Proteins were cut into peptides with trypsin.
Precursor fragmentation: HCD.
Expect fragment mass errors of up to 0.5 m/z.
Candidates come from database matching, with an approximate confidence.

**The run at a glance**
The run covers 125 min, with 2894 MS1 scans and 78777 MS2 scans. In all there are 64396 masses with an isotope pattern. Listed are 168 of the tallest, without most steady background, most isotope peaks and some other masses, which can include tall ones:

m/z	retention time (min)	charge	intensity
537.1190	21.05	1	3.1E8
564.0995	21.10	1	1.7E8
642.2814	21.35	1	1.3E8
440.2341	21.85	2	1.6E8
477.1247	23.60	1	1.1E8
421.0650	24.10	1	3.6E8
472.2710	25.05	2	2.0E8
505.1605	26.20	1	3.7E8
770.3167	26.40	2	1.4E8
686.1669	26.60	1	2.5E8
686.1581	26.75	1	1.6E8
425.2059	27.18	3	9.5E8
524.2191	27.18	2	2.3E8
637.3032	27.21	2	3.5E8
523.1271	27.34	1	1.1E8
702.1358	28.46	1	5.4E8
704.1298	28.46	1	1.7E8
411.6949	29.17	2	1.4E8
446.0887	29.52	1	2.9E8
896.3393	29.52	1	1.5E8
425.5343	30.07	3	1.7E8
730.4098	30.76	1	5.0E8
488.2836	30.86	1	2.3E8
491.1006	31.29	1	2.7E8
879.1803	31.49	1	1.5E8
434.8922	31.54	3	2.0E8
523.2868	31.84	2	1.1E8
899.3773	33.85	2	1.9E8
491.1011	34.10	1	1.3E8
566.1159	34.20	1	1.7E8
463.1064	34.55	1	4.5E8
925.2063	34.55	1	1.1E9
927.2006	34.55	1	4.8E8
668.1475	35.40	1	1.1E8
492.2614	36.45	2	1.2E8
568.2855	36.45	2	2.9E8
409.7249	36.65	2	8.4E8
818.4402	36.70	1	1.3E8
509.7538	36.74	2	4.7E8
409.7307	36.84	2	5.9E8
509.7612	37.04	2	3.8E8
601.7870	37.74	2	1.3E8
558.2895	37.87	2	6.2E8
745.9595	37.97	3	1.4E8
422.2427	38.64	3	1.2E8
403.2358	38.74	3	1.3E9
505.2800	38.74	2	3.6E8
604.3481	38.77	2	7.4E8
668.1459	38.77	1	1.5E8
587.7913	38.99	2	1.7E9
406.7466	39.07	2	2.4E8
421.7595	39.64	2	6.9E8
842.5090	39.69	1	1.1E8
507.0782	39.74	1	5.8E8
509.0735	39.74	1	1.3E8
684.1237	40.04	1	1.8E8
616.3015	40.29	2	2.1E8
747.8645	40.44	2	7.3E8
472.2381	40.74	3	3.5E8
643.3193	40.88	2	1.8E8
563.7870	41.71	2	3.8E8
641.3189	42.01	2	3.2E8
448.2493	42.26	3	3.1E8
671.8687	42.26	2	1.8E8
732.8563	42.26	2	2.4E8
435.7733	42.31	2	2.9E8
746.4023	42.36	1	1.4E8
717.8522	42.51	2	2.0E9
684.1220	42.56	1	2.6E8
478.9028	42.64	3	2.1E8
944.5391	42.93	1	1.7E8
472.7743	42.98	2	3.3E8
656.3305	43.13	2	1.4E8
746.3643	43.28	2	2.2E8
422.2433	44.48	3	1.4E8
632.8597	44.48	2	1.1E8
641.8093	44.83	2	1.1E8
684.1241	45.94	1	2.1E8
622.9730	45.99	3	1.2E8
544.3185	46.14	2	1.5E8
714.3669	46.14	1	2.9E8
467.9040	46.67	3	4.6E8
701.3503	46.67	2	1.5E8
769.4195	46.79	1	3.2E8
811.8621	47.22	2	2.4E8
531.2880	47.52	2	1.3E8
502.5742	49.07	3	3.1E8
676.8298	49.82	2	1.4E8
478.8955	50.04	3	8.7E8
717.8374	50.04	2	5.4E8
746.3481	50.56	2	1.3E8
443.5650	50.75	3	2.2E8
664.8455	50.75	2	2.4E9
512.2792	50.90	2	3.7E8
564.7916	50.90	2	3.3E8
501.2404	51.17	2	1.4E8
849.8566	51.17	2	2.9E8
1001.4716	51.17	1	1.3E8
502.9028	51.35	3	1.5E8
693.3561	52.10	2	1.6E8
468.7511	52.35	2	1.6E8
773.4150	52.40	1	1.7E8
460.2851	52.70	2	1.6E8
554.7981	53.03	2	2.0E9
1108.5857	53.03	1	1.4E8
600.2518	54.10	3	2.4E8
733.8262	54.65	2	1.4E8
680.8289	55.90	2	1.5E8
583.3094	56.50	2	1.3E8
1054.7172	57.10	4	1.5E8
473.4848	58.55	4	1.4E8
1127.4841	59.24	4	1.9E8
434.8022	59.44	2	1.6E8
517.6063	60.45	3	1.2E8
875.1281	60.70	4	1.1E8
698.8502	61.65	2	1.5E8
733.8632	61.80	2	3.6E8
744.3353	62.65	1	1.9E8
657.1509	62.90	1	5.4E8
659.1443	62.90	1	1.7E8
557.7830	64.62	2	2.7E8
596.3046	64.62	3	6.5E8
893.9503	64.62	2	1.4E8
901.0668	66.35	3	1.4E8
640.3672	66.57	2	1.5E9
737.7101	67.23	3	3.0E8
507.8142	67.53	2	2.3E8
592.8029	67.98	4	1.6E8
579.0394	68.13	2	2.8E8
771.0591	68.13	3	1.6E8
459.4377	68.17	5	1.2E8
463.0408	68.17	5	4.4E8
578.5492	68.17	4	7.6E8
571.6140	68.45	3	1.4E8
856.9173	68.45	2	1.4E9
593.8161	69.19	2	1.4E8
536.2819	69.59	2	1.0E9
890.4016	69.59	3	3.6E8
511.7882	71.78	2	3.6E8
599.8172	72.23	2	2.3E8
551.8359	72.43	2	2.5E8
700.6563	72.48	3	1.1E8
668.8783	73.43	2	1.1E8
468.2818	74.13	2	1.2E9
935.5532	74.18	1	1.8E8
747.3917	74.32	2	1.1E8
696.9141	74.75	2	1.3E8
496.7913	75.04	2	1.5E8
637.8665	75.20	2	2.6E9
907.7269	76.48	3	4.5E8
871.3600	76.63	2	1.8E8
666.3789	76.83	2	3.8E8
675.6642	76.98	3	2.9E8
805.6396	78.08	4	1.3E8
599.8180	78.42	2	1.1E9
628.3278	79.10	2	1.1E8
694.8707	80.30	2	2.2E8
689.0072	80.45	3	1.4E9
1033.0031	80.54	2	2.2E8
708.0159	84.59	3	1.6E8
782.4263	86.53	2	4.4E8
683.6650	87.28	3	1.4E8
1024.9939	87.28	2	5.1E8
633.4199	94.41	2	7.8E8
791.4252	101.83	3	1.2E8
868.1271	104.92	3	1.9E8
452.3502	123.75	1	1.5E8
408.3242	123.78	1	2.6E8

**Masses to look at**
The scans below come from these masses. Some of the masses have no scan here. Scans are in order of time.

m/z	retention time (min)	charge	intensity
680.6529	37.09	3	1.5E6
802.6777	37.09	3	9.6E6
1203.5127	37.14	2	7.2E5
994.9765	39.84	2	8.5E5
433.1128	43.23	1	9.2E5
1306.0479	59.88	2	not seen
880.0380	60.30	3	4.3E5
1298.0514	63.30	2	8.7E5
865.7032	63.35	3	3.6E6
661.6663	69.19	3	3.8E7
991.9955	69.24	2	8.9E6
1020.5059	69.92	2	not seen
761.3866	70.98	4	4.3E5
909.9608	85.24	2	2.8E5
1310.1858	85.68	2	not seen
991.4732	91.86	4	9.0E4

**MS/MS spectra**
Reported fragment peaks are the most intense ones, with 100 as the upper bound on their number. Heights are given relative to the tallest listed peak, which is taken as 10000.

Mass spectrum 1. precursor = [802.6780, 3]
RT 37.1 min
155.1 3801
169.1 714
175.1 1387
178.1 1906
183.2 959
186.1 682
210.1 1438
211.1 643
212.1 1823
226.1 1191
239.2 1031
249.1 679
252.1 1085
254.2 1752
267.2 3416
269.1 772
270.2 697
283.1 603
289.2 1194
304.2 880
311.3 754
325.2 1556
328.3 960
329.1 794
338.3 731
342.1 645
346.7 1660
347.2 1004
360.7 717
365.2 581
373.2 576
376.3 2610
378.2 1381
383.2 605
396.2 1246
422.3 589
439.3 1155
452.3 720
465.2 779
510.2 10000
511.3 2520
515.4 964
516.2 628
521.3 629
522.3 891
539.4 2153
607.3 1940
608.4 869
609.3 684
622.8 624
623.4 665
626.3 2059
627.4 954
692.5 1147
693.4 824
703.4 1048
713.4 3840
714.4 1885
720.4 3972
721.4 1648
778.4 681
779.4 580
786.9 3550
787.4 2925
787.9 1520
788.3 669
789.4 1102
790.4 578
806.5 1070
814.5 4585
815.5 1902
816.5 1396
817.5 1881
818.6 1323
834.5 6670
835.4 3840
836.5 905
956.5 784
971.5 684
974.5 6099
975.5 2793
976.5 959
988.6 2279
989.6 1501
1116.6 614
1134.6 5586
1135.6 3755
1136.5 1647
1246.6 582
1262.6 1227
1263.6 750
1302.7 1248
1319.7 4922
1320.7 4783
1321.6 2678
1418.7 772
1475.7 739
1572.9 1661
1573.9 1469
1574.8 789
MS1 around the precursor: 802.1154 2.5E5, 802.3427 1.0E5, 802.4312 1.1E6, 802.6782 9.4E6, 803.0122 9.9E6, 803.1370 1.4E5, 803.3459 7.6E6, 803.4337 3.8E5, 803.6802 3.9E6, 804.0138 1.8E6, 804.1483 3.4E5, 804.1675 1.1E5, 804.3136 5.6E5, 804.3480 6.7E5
Call: HEENPINPGVGQC[+57.0215]C[+57.0215]TSSYSNR
Match confidence: 99%
Peak labels:
y1+	175.1
y2+	289.2
y3+	376.3
y4+	539.4
y5+	626.3
y6+	713.4
y7+	814.5
y8+	974.5
y9+	1134.6
y10+	1262.6
y11+	1319.7
y12+	1418.7
y13+	1475.7
y14+	1572.9
y14++	786.9
b2+	267.2
b3+	396.2
b4+	510.2
b5+	607.3
b5++	304.2
b6+	720.4
b6++	360.7
b7+	834.5
b9+	988.6
y4-H2O+	521.3
y4-NH3+	522.3
y8-H2O+	956.5
y10-H2O++	622.8
b2-H2O+	249.1
b3-H2O+	378.2
b6-NH3+	703.4
b7-NH3+	817.5
b9-NH3+	971.5
a2+	239.2
a6+	692.5
a7+	806.5
b4+ 13C	511.3
y5+ 13C	627.4
y6+ 13C	714.4
b6+ 13C	721.4
y7+ 13C	815.5
b7+ 13C	835.4
y8+ 13C	975.5
b9+ 13C	989.6
y9+ 13C	1135.6
y10+ 13C	1263.6
y11+ 13C	1320.7
y14+ 13C	1573.9

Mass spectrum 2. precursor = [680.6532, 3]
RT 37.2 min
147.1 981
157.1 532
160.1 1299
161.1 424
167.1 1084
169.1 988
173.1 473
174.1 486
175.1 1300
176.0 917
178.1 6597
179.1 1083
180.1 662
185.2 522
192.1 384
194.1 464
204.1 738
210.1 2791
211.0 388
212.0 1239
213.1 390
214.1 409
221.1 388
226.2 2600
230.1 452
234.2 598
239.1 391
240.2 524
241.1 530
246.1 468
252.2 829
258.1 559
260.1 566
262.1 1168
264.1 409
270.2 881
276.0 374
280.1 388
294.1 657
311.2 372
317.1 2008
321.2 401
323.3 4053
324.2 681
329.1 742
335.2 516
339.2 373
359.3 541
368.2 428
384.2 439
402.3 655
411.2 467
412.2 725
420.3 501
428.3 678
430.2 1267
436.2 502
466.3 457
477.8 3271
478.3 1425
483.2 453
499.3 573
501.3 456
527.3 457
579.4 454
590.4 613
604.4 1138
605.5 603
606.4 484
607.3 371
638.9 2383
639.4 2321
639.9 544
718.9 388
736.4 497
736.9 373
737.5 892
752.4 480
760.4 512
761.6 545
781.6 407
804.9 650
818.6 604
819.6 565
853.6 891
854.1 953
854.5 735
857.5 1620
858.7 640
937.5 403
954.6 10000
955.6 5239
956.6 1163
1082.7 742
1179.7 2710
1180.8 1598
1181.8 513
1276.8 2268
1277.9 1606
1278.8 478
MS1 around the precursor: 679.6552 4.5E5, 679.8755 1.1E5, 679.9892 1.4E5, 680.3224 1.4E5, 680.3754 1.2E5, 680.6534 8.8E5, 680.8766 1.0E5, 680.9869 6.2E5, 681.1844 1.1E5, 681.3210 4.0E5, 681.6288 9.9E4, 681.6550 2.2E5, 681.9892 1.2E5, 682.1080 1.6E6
Call: SSC[+57.0215]PATC[+57.0215]PPKPPTC[+57.0215]APGVR
Match confidence: 99%
Peak labels:
y4+	428.3
y7+	760.4
y8+	857.5
y9+	954.6
y9++	477.8
y10+	1082.7
y11+	1179.7
y12+	1276.8
y12++	638.9
y13++	718.9
y16++	853.6
b3+	335.2
b6+	604.4
b3-H2O+	317.1
a2+	147.1
b2+ or y1+	175.1
b6+ 13C	605.5
y8+ 13C	858.7
y9+ 13C	955.6
y11+ 13C	1180.8
y12+ 13C	1277.9

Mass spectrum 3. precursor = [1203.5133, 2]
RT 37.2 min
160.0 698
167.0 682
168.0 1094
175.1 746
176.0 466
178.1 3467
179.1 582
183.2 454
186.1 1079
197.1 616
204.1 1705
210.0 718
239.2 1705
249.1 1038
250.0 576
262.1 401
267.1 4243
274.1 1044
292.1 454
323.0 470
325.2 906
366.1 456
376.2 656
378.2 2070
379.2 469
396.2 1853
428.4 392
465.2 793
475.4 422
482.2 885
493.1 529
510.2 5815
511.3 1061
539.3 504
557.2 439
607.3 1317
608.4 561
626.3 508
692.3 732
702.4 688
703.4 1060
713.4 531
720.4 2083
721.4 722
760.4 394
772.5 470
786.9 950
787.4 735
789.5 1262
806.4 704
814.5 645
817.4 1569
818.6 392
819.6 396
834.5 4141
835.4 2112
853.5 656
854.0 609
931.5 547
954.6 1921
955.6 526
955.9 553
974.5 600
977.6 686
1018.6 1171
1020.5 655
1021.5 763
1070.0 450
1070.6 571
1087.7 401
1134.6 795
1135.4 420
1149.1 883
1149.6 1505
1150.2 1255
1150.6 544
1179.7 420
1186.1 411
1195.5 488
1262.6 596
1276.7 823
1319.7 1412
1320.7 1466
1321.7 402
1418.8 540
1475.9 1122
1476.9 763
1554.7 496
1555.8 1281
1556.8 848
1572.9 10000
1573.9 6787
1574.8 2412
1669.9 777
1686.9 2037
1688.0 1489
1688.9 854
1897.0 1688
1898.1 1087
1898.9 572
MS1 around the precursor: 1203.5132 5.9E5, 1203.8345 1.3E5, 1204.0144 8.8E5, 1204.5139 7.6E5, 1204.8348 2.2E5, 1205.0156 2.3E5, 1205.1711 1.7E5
The same neutral mass as scan 1, at another charge and at about the same time. Shared peaks include scan 1's y8+, y9+, y10+, y11+, y12+, y13+, y14+ and y14++.
Call: HEENPINPGVGQC[+57.0215]C[+57.0215]TSSYSNR
Match confidence: 99%
Peak labels:
y1+	175.1
y3+	376.2
y4+	539.3
y5+	626.3
y6+	713.4
y7+	814.5
y8+	974.5
y9+	1134.6
y10+	1262.6
y11+	1319.7
y12+	1418.8
y13+	1475.9
y14+	1572.9
y14++	786.9
y15+	1686.9
y17+	1897.0
b2+	267.1
b3+	396.2
b4+	510.2
b5+	607.3
b6+	720.4
b7+	834.5
b8+	931.5
b10+	1087.7
y14-H2O+	1554.7
y14-NH3+	1555.8
y15-NH3+	1669.9
b2-H2O+	249.1
b3-H2O+	378.2
b6-H2O+	702.4
b6-NH3+	703.4
b7-NH3+	817.4
a2+	239.2
a4+	482.2
a7+	806.4
b4+ 13C	511.3
b6+ 13C	721.4
b7-NH3+ 13C	818.6
b7+ 13C	835.4
y11+ 13C	1320.7
y13+ 13C	1476.9
y14-NH3+ 13C	1556.8
y14+ 13C	1573.9
y15+ 13C	1688.0
y17+ 13C	1898.1

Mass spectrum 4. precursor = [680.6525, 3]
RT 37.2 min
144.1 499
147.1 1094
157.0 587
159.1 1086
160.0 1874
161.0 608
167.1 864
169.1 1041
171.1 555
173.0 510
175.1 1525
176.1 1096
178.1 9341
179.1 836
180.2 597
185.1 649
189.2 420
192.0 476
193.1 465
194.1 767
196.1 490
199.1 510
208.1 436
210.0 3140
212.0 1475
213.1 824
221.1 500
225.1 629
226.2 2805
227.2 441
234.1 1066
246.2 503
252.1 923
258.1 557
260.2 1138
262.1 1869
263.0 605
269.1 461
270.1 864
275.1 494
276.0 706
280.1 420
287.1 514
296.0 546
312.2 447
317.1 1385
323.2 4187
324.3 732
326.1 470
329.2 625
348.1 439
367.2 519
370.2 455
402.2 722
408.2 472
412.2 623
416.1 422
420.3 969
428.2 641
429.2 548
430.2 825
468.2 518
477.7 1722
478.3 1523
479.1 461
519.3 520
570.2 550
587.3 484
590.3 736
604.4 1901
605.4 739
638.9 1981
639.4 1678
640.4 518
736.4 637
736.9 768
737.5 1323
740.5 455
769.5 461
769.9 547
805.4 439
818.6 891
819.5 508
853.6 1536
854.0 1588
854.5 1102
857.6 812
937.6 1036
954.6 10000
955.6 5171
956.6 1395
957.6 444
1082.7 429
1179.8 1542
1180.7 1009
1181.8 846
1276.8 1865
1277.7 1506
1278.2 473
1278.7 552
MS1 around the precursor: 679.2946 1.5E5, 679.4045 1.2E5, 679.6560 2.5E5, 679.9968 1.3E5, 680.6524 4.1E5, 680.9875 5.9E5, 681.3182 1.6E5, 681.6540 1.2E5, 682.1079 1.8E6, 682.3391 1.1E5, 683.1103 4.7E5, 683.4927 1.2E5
Same precursor as scan 2 and at about the same time. Shared peaks include that scan's y8+, y9+, y9++, y10+, y11+, y12+, y12++ and y16++.
Call: SSC[+57.0215]PATC[+57.0215]PPKPPTC[+57.0215]APGVR
Match confidence: 99%
Peak labels:
y8+	857.6
y9+	954.6
y9++	477.7
y10+	1082.7
y11+	1179.8
y12+	1276.8
y12++	638.9
y14++	769.5
y16++	853.6
b6+	604.4
y9-NH3+	937.6
b3-H2O+	317.1
a2+	147.1
b2+ or y1+	175.1
b6+ 13C	605.4
y9+ 13C	955.6
y11+ 13C	1180.7
y12+ 13C	1277.7

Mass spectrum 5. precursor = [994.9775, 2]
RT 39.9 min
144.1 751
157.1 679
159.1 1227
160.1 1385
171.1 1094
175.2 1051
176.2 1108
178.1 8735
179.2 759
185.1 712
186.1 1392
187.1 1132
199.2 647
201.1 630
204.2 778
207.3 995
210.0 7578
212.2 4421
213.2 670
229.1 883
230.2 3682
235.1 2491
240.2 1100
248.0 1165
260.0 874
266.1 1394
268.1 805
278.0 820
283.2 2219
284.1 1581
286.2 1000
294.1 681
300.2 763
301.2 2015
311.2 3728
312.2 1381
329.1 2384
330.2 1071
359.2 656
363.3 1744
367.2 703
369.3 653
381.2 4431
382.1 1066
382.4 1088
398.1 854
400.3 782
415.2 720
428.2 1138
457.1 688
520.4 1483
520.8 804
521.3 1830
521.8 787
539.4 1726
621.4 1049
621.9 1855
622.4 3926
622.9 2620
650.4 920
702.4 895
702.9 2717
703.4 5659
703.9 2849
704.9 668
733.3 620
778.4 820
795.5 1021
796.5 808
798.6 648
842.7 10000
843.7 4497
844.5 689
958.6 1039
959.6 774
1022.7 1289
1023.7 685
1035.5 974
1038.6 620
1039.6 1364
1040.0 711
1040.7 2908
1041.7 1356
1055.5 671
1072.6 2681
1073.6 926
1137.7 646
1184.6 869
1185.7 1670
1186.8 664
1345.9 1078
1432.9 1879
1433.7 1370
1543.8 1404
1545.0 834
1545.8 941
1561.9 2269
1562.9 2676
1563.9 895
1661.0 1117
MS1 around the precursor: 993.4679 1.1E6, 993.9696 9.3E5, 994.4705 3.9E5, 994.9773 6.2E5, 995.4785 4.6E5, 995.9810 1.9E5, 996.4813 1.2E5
Call: AASVVESC[+57.0215]INYQQGTPHK
Match confidence: 99%
Peak labels:
y3+	381.2
y7+	795.5
y8+	958.6
y9+	1072.6
y10+	1185.7
y11+	1345.9
y12+	1432.9
y13+	1561.9
y14+	1661.0
b3+	230.2
b4+	329.1
b5+	428.2
y2-H2O+	266.1
y3-H2O+	363.3
y5-H2O+	521.3
y6-NH3+	650.4
y7-NH3+	778.4
y9-NH3+	1055.5
y13-H2O+	1543.8
b3-H2O+	212.2
b4-H2O+	311.2
a4+	301.2
a5+	400.3
y5+ or b6-H2O+	539.4
y3+ 13C	382.1
y9+ 13C	1073.6
y10+ 13C	1186.8
y13-H2O+ 13C	1545.0
y13+ 13C	1562.9

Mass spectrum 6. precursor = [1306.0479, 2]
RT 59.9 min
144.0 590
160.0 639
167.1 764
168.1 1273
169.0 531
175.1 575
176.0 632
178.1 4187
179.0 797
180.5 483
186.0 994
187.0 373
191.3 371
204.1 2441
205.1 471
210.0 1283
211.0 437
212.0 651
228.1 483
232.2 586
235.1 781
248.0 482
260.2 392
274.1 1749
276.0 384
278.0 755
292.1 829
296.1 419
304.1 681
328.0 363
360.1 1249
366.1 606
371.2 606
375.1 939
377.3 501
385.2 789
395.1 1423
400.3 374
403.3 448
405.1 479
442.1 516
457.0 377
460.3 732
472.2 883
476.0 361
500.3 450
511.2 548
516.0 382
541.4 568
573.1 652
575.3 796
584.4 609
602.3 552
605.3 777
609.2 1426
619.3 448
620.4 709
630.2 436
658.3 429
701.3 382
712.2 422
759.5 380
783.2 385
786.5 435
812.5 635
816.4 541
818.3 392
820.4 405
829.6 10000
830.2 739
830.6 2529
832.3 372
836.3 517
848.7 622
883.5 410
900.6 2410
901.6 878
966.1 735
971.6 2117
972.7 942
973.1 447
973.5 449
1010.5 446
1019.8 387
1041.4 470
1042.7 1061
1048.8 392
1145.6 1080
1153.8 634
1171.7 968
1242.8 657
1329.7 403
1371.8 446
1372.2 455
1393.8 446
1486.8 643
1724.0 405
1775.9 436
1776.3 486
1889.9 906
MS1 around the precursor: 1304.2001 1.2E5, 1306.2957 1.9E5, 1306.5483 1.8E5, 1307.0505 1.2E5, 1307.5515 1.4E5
Call: M[+15.9949]SC[+57.0215]VDINEC[+57.0215]DEAEAAAPLC[+57.0215]VNAR
Match confidence: 99%
Peak labels:
y1+	175.1
y3+	360.1
y5+	619.3
y7+	829.6
y8+	900.6
y9+	971.6
y10+	1042.7
y11+	1171.7
y12+	1242.8
y13+	1371.8
y14+	1486.8
y16+	1775.9
y17+	1889.9
b2+	235.1
b3+	395.1
b5+	609.2
b7+	836.3
y5-NH3+	602.3
y7-NH3+	812.5
y8-NH3+	883.5
y11-H2O+	1153.8
b3-H2O+	377.3
b7-H2O+	818.3
y8+ 13C	901.6
y9+ 13C	972.7

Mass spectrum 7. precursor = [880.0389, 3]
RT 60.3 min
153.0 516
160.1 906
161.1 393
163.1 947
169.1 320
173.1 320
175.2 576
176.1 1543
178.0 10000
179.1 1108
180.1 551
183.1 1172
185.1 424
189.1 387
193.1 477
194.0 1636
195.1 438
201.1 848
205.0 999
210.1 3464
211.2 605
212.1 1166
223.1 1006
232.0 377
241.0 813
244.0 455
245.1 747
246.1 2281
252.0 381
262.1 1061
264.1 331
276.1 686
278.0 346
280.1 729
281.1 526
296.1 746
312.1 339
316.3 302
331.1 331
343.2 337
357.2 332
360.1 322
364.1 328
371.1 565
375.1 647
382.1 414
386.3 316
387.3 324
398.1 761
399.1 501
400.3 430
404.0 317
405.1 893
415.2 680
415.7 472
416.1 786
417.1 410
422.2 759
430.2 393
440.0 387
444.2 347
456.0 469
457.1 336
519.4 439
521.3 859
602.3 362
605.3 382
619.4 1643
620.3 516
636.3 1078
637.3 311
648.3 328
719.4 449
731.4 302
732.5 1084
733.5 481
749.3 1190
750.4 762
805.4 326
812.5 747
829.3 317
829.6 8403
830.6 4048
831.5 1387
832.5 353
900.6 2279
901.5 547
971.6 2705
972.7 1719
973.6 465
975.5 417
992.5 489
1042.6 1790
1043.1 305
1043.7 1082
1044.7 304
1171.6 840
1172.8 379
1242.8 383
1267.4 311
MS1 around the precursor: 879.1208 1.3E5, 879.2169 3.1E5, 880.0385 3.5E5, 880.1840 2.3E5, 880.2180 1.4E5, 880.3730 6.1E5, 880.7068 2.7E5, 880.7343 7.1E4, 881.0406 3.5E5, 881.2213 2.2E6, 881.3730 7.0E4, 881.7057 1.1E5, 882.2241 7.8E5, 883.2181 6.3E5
Relative to scan 6, the neutral mass is about 27.01 Da heavier. The peaks in common include that scan's y5+, y7+, y8+, y9+, y10+, y11+ and y12+. Shifted by that mass: scan 6's b2+ to 262.1, b3+ to 422.2, b5+ to 636.3.
Call: [+43.0058]-MSC[+57.0215]VDINEC[+57.0215]DEAEAAAPLC[+57.0215]VNAR
Match confidence: 85%
Peak labels:
y2+	246.1
y5+	619.4
y6+	732.5
y7+	829.6
y8+	900.6
y9+	971.6
y10+	1042.6
y11+	1171.6
y12+	1242.8
b2+	262.1
b3+	422.2
b4+	521.3
b5+	636.3
b6+	749.3
b8+	992.5
y3-NH3+	343.2
y5-NH3+	602.3
y7-NH3+	812.5
b3-NH3+	405.1
b6-H2O+	731.4
y5+ 13C	620.3
b5+ 13C	637.3
y6+ 13C	733.5
y7+ 13C	830.6
y8+ 13C	901.5
y9+ 13C	972.7

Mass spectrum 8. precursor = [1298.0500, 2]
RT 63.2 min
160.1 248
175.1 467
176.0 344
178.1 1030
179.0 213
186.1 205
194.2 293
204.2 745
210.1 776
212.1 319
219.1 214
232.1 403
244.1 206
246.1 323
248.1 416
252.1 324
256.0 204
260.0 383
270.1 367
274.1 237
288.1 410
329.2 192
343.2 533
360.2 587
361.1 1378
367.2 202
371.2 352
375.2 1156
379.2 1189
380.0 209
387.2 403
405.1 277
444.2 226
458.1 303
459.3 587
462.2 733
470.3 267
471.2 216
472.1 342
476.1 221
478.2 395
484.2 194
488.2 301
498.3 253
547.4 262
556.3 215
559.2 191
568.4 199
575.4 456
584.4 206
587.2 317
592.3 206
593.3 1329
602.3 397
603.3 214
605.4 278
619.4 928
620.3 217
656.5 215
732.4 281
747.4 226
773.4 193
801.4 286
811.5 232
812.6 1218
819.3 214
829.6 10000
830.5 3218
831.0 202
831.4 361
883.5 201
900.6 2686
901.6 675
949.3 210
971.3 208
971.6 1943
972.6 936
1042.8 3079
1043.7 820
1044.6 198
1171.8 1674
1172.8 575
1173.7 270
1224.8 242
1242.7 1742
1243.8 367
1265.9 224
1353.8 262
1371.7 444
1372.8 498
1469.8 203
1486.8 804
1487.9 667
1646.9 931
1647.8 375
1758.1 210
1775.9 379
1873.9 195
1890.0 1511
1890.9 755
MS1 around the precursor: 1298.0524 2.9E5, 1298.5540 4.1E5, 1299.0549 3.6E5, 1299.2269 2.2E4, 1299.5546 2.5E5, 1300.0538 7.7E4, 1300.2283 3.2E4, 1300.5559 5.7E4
Against scan 6, this peptide measures about 16.00 Da lighter. Shared peaks include scan 6's y9+, y10+, y11+, y12+, y13+, y14+, y16+ and y17+. Shifted by that mass: scan 6's b2+ to 219.1, b3+ to 379.2, b5+ to 593.3.
Call: MSC[+57.0215]VDINEC[+57.0215]DEAEAAAPLC[+57.0215]VNAR
Match confidence: 99%
Peak labels:
y1+	175.1
y3+	360.2
y4+	459.3
y5+	619.4
y6+	732.4
y7+	829.6
y8+	900.6
y9+	971.6
y10+	1042.8
y11+	1171.8
y12+	1242.7
y13+	1371.7
y14+	1486.8
y15+	1646.9
y16+	1775.9
y17+	1890.0
b2+	219.1
b3+	379.2
b4+	478.2
b5+	593.3
b8+	949.3
y3-NH3+	343.2
y5-NH3+	602.3
y7-H2O+	811.5
y7-NH3+	812.6
y8-NH3+	883.5
y13-H2O+	1353.8
y14-NH3+	1469.8
b3-H2O+	361.1
b5-H2O+	575.4
b3+ 13C	380.0
y5+ 13C	620.3
y7+ 13C	830.5
y8+ 13C	901.6
y9+ 13C	972.6
y10+ 13C	1043.7
y11+ 13C	1172.8
y12+ 13C	1243.8
y14+ 13C	1487.9
y15+ 13C	1647.8
y17+ 13C	1890.9

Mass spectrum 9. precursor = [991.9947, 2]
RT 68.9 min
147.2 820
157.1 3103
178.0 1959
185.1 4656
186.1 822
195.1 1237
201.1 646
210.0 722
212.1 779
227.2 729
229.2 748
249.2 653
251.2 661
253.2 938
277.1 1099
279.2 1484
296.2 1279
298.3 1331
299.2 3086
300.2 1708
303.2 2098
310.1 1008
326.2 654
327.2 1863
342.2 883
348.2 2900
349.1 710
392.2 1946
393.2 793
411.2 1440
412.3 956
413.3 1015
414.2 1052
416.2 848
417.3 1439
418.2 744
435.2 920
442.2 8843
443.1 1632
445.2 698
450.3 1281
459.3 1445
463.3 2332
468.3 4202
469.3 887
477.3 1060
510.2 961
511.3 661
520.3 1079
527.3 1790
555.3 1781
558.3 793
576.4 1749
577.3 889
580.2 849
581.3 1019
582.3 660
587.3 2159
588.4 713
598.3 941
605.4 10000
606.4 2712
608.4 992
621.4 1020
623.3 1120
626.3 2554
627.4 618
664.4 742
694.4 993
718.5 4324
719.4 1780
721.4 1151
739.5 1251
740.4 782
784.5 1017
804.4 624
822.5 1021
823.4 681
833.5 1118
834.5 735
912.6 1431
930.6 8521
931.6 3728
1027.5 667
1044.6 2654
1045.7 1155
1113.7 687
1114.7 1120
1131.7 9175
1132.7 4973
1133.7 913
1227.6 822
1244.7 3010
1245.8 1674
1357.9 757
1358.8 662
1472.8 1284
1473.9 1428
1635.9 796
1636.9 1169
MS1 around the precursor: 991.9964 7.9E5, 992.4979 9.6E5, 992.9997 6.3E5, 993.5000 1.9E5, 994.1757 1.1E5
Call: ALYYDLISNPDIHGTYK
Match confidence: 99%
Peak labels:
y1+	147.2
y2+	310.1
y3+	411.2
y4+	468.3
y5+	605.4
y6+	718.5
y7+	833.5
y8+	930.6
y9+	1044.6
y10+	1131.7
y11+	1244.7
y12+	1357.9
y13+	1472.8
y14+	1635.9
b2+	185.1
b3+	348.2
b4+	511.3
b5+	626.3
b6+	739.5
y4-H2O+	450.3
y5-H2O+	587.3
y8-H2O+	912.6
y9-NH3+	1027.5
y10-H2O+	1113.7
b5-H2O+	608.4
b6-H2O+	721.4
a2+	157.1
a5+	598.3
y4+ 13C	469.3
y5+ 13C	606.4
b5+ 13C	627.4
y6+ 13C	719.4
b6+ 13C	740.4
y8+ 13C	931.6
y9+ 13C	1045.7
y10+ 13C	1132.7
y11+ 13C	1245.8
y12+ 13C	1358.8
y13+ 13C	1473.9

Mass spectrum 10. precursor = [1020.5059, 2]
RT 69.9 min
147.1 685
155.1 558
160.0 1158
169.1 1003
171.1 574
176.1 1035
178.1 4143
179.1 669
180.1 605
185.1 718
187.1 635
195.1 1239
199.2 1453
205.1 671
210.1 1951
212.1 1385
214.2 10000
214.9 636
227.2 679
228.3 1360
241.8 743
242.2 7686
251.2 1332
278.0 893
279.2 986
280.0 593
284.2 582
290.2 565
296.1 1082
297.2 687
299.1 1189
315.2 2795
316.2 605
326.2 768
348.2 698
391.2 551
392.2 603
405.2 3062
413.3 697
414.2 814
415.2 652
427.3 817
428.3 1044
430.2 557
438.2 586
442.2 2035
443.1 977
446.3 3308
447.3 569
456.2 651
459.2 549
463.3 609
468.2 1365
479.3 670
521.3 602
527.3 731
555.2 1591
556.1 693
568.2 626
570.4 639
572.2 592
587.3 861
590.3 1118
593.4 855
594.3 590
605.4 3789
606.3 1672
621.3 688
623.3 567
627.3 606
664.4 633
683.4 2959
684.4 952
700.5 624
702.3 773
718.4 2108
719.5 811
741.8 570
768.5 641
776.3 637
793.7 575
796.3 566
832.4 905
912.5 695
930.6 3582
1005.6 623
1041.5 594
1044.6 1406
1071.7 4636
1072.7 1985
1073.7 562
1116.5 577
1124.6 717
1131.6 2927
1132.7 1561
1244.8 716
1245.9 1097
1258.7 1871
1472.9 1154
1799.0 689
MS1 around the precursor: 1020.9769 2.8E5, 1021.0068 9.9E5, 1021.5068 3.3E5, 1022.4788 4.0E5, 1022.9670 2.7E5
Relative to scan 9, this peptide measures about 57.02 Da heavier. The peaks in common include scan 9's y4+, y5+, y6+, y8+, y9+, y10+, y11+ and y13+. Shifted by that mass: that scan's b2+ to 242.2, b3+ to 405.2, b4+ to 568.2, b5+ to 683.4, b6+ to 796.3.
Call: [+57.0215]-ALYYDLISNPDIHGTYK
Match confidence: 75%
Peak labels:
y1+	147.1
y4+	468.2
y5+	605.4
y6+	718.4
y8+	930.6
y9+	1044.6
y10+	1131.6
y11+	1244.8
y13+	1472.9
y15+	1799.0
b2+	242.2
b3+	405.2
b4+	568.2
b5+	683.4
b6+	796.3
y5-H2O+	587.3
y6-H2O+	700.5
y8-H2O+	912.5
a2+	214.2
a6+	768.5
y5+ 13C	606.3
b5+ 13C	684.4
y6+ 13C	719.5
y10+ 13C	1132.7

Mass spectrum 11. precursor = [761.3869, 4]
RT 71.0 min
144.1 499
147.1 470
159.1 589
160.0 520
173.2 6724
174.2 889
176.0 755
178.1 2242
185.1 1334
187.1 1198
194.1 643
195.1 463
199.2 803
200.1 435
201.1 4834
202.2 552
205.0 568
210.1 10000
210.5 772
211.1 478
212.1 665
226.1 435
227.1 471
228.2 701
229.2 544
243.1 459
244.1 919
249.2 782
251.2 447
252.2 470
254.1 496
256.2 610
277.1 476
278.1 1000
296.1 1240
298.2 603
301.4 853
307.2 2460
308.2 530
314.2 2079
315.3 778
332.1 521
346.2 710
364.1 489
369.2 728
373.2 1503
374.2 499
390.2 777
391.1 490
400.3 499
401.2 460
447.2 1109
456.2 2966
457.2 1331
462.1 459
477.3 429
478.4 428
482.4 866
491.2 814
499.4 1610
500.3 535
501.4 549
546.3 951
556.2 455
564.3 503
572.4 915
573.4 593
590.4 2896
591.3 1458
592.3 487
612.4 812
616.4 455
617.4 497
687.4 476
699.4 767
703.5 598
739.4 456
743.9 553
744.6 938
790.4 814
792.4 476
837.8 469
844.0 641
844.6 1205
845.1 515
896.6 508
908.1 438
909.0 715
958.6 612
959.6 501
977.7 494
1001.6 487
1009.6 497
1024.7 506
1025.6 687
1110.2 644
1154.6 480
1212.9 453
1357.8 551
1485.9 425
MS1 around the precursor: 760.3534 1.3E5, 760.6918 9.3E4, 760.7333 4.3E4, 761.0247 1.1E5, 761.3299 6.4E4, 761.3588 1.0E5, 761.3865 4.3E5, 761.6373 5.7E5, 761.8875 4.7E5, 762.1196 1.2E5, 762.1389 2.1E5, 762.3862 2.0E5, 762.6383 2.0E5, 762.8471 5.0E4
Call: SLIYSVKPDKVNNLDQFGESIVTM[+57.0215]C[+57.0215]K
Match confidence: 25%
Other candidates: SLIYSVKPDKVNNLDQFGE[+57.0215]SIVTMC[+57.0215]K, probability 10%
The peaks do not settle the modification site.
Peak labels for the first candidate:
y1+	147.1
y2+	307.2
b2+	201.1
b3+	314.2
b5+	564.3
b15++	844.0
b16++	908.1
y6-H2O+	790.4
b3-H2O+	296.1
b5-H2O+	546.3
a2+	173.2

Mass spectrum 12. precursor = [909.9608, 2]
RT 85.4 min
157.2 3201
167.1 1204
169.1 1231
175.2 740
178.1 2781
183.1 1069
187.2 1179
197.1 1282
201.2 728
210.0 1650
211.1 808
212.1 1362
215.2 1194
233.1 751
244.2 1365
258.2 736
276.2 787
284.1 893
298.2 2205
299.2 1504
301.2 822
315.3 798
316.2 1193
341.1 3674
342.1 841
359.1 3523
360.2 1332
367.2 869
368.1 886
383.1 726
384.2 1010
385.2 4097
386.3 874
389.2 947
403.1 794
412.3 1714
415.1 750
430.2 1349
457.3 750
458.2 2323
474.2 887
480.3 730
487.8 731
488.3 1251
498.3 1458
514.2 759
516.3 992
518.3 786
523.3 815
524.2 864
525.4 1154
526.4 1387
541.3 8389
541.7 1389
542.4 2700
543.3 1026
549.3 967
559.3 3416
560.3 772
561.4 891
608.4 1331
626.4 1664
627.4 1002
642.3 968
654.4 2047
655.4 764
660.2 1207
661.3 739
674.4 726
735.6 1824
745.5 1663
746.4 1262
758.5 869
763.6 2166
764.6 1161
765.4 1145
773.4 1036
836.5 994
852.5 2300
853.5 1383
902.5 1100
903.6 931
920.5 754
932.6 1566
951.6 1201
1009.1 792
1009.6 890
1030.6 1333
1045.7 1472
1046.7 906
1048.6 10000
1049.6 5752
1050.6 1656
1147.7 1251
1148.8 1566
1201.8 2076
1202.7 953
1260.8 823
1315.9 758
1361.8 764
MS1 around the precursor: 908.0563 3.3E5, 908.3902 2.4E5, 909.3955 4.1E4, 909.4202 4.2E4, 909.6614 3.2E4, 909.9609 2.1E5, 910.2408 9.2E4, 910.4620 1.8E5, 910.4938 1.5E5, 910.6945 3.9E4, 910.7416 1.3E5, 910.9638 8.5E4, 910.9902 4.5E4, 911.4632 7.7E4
Call: [+43.0058]-LSDVTLVPVSC[+57.0215]SELEK
Match confidence: 85%
Peak labels:
y2+	276.2
y3+	389.2
y4+	518.3
y7+	852.5
y8+	951.6
y9+	1048.6
y10+	1147.7
y11+	1260.8
y12+	1361.8
b1+	157.2
b2+	244.2
b3+	359.1
b4+	458.2
b5+	559.3
y2-H2O+	258.2
b3-H2O+	341.1
b5-H2O+	541.3
b6-H2O+	654.4
a4+	430.2
b5+ 13C	560.3
b6-H2O+ 13C	655.4
y7+ 13C	853.5
y9+ 13C	1049.6

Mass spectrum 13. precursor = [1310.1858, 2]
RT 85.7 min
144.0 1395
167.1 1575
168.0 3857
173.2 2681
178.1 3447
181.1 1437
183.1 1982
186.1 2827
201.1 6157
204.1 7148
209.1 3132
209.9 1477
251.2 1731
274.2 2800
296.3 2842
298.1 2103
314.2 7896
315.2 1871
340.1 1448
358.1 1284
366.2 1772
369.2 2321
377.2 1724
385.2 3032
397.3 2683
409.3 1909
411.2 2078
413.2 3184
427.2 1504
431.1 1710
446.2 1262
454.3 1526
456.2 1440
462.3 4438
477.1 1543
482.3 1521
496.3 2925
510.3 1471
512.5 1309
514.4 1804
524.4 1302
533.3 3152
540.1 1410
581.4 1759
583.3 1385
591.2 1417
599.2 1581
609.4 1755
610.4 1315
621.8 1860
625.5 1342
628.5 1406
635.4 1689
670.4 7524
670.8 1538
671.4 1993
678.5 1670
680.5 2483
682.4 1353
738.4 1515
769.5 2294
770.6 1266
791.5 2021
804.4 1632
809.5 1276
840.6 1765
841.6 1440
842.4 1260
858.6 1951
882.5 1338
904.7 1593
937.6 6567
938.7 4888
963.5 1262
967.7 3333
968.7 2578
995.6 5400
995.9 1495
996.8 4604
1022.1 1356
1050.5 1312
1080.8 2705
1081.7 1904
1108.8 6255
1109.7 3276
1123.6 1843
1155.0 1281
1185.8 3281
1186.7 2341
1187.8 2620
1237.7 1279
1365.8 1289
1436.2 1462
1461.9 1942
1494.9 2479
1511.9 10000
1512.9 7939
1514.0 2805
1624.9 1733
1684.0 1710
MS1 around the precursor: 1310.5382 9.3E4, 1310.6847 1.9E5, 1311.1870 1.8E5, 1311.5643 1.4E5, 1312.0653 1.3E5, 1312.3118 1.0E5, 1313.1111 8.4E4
Call: SLLVTLAC[+57.0215]HLPNDFTPAVHASLDK
Match confidence: 99%
Peak labels:
y4+	462.3
y5+	533.3
y6+	670.4
y7+	769.5
y9+	937.6
y11+	1185.8
y14+	1511.9
y15+	1624.9
b2+	201.1
b3+	314.2
b4+	413.2
b5+	514.4
b8+	858.6
b9+	995.6
b10+	1108.8
b2-H2O+	183.1
b3-H2O+	296.3
b5-H2O+	496.3
b6-H2O+	609.4
b7-H2O+	680.5
b11-H2O+	1187.8
a2+	173.2
y8+ or b8-H2O+	840.6
y7+ 13C	770.6
y9+ 13C	938.7
b10+ 13C	1109.7
y11+ 13C	1186.7
y14+ 13C	1512.9

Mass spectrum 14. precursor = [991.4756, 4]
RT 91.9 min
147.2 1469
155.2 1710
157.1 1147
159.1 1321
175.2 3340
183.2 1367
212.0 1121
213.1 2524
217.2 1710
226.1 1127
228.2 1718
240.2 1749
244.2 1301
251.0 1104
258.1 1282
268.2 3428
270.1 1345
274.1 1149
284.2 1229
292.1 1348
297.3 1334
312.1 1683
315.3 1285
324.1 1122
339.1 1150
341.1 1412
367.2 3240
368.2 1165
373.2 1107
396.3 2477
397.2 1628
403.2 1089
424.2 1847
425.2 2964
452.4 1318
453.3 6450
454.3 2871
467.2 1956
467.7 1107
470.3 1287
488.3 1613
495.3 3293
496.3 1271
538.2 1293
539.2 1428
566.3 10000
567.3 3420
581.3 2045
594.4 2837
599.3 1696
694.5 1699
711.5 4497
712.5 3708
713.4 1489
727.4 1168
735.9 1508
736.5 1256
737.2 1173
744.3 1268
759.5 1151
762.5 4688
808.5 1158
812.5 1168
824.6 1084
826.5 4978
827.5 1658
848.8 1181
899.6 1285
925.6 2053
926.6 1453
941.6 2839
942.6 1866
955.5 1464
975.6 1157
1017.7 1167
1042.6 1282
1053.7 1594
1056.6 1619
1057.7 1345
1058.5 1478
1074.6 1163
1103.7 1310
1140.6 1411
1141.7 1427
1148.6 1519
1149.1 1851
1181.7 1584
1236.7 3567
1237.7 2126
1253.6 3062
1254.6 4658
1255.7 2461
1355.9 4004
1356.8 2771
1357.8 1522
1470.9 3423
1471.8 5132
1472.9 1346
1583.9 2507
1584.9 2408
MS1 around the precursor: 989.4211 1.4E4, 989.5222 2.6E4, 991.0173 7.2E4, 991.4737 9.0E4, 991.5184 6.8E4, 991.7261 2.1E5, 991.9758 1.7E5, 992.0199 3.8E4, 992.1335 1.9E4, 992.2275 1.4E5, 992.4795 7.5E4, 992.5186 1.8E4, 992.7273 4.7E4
Call: VSEHIPVYQQEDDQPDVWTLLN[+0.9840]GNKDDFLIYDR
Match confidence: 35%
Peak labels:
y1+	175.2
y6+	826.5
y7+	941.6
y8+	1056.6
y11+	1355.9
y12+	1470.9
y13+	1583.9
y15++	899.6
b7+	762.5
b8+	925.6
b9+	1053.7
b10+	1181.7
y3+ or b4+	453.3
y4+ or b5+	566.3
y6-H2O+ or y20+++	808.5
immonium W	159.1
y6+ 13C	827.5
b8+ 13C	926.6
y7+ 13C	942.6
y8+ 13C	1057.7
y11+ 13C	1356.8
y13+ 13C	1584.9

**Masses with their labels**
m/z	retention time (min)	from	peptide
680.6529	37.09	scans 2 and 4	SSC[+57.0215]PATC[+57.0215]PPKPPTC[+57.0215]APGVR
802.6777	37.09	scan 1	HEENPINPGVGQC[+57.0215]C[+57.0215]TSSYSNR
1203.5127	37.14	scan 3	HEENPINPGVGQC[+57.0215]C[+57.0215]TSSYSNR
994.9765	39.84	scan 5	AASVVESC[+57.0215]INYQQGTPHK
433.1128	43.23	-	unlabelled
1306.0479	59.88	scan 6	M[+15.9949]SC[+57.0215]VDINEC[+57.0215]DEAEAAAPLC[+57.0215]VNAR
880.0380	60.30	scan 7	[+43.0058]-MSC[+57.0215]VDINEC[+57.0215]DEAEAAAPLC[+57.0215]VNAR
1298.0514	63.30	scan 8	MSC[+57.0215]VDINEC[+57.0215]DEAEAAAPLC[+57.0215]VNAR
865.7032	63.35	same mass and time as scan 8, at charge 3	MSC[+57.0215]VDINEC[+57.0215]DEAEAAAPLC[+57.0215]VNAR
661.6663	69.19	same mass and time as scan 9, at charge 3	ALYYDLISNPDIHGTYK
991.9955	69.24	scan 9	ALYYDLISNPDIHGTYK
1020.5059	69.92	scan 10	[+57.0215]-ALYYDLISNPDIHGTYK (uncertain)
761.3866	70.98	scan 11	SLIYSVKPDKVNNLDQFGESIVTM[+57.0215]C[+57.0215]K (only a guess)
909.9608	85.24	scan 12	[+43.0058]-LSDVTLVPVSC[+57.0215]SELEK
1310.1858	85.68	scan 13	SLLVTLAC[+57.0215]HLPNDFTPAVHASLDK
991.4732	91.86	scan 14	VSEHIPVYQQEDDQPDVWTLLN[+0.9840]GNKDDFLIYDR (only a guess)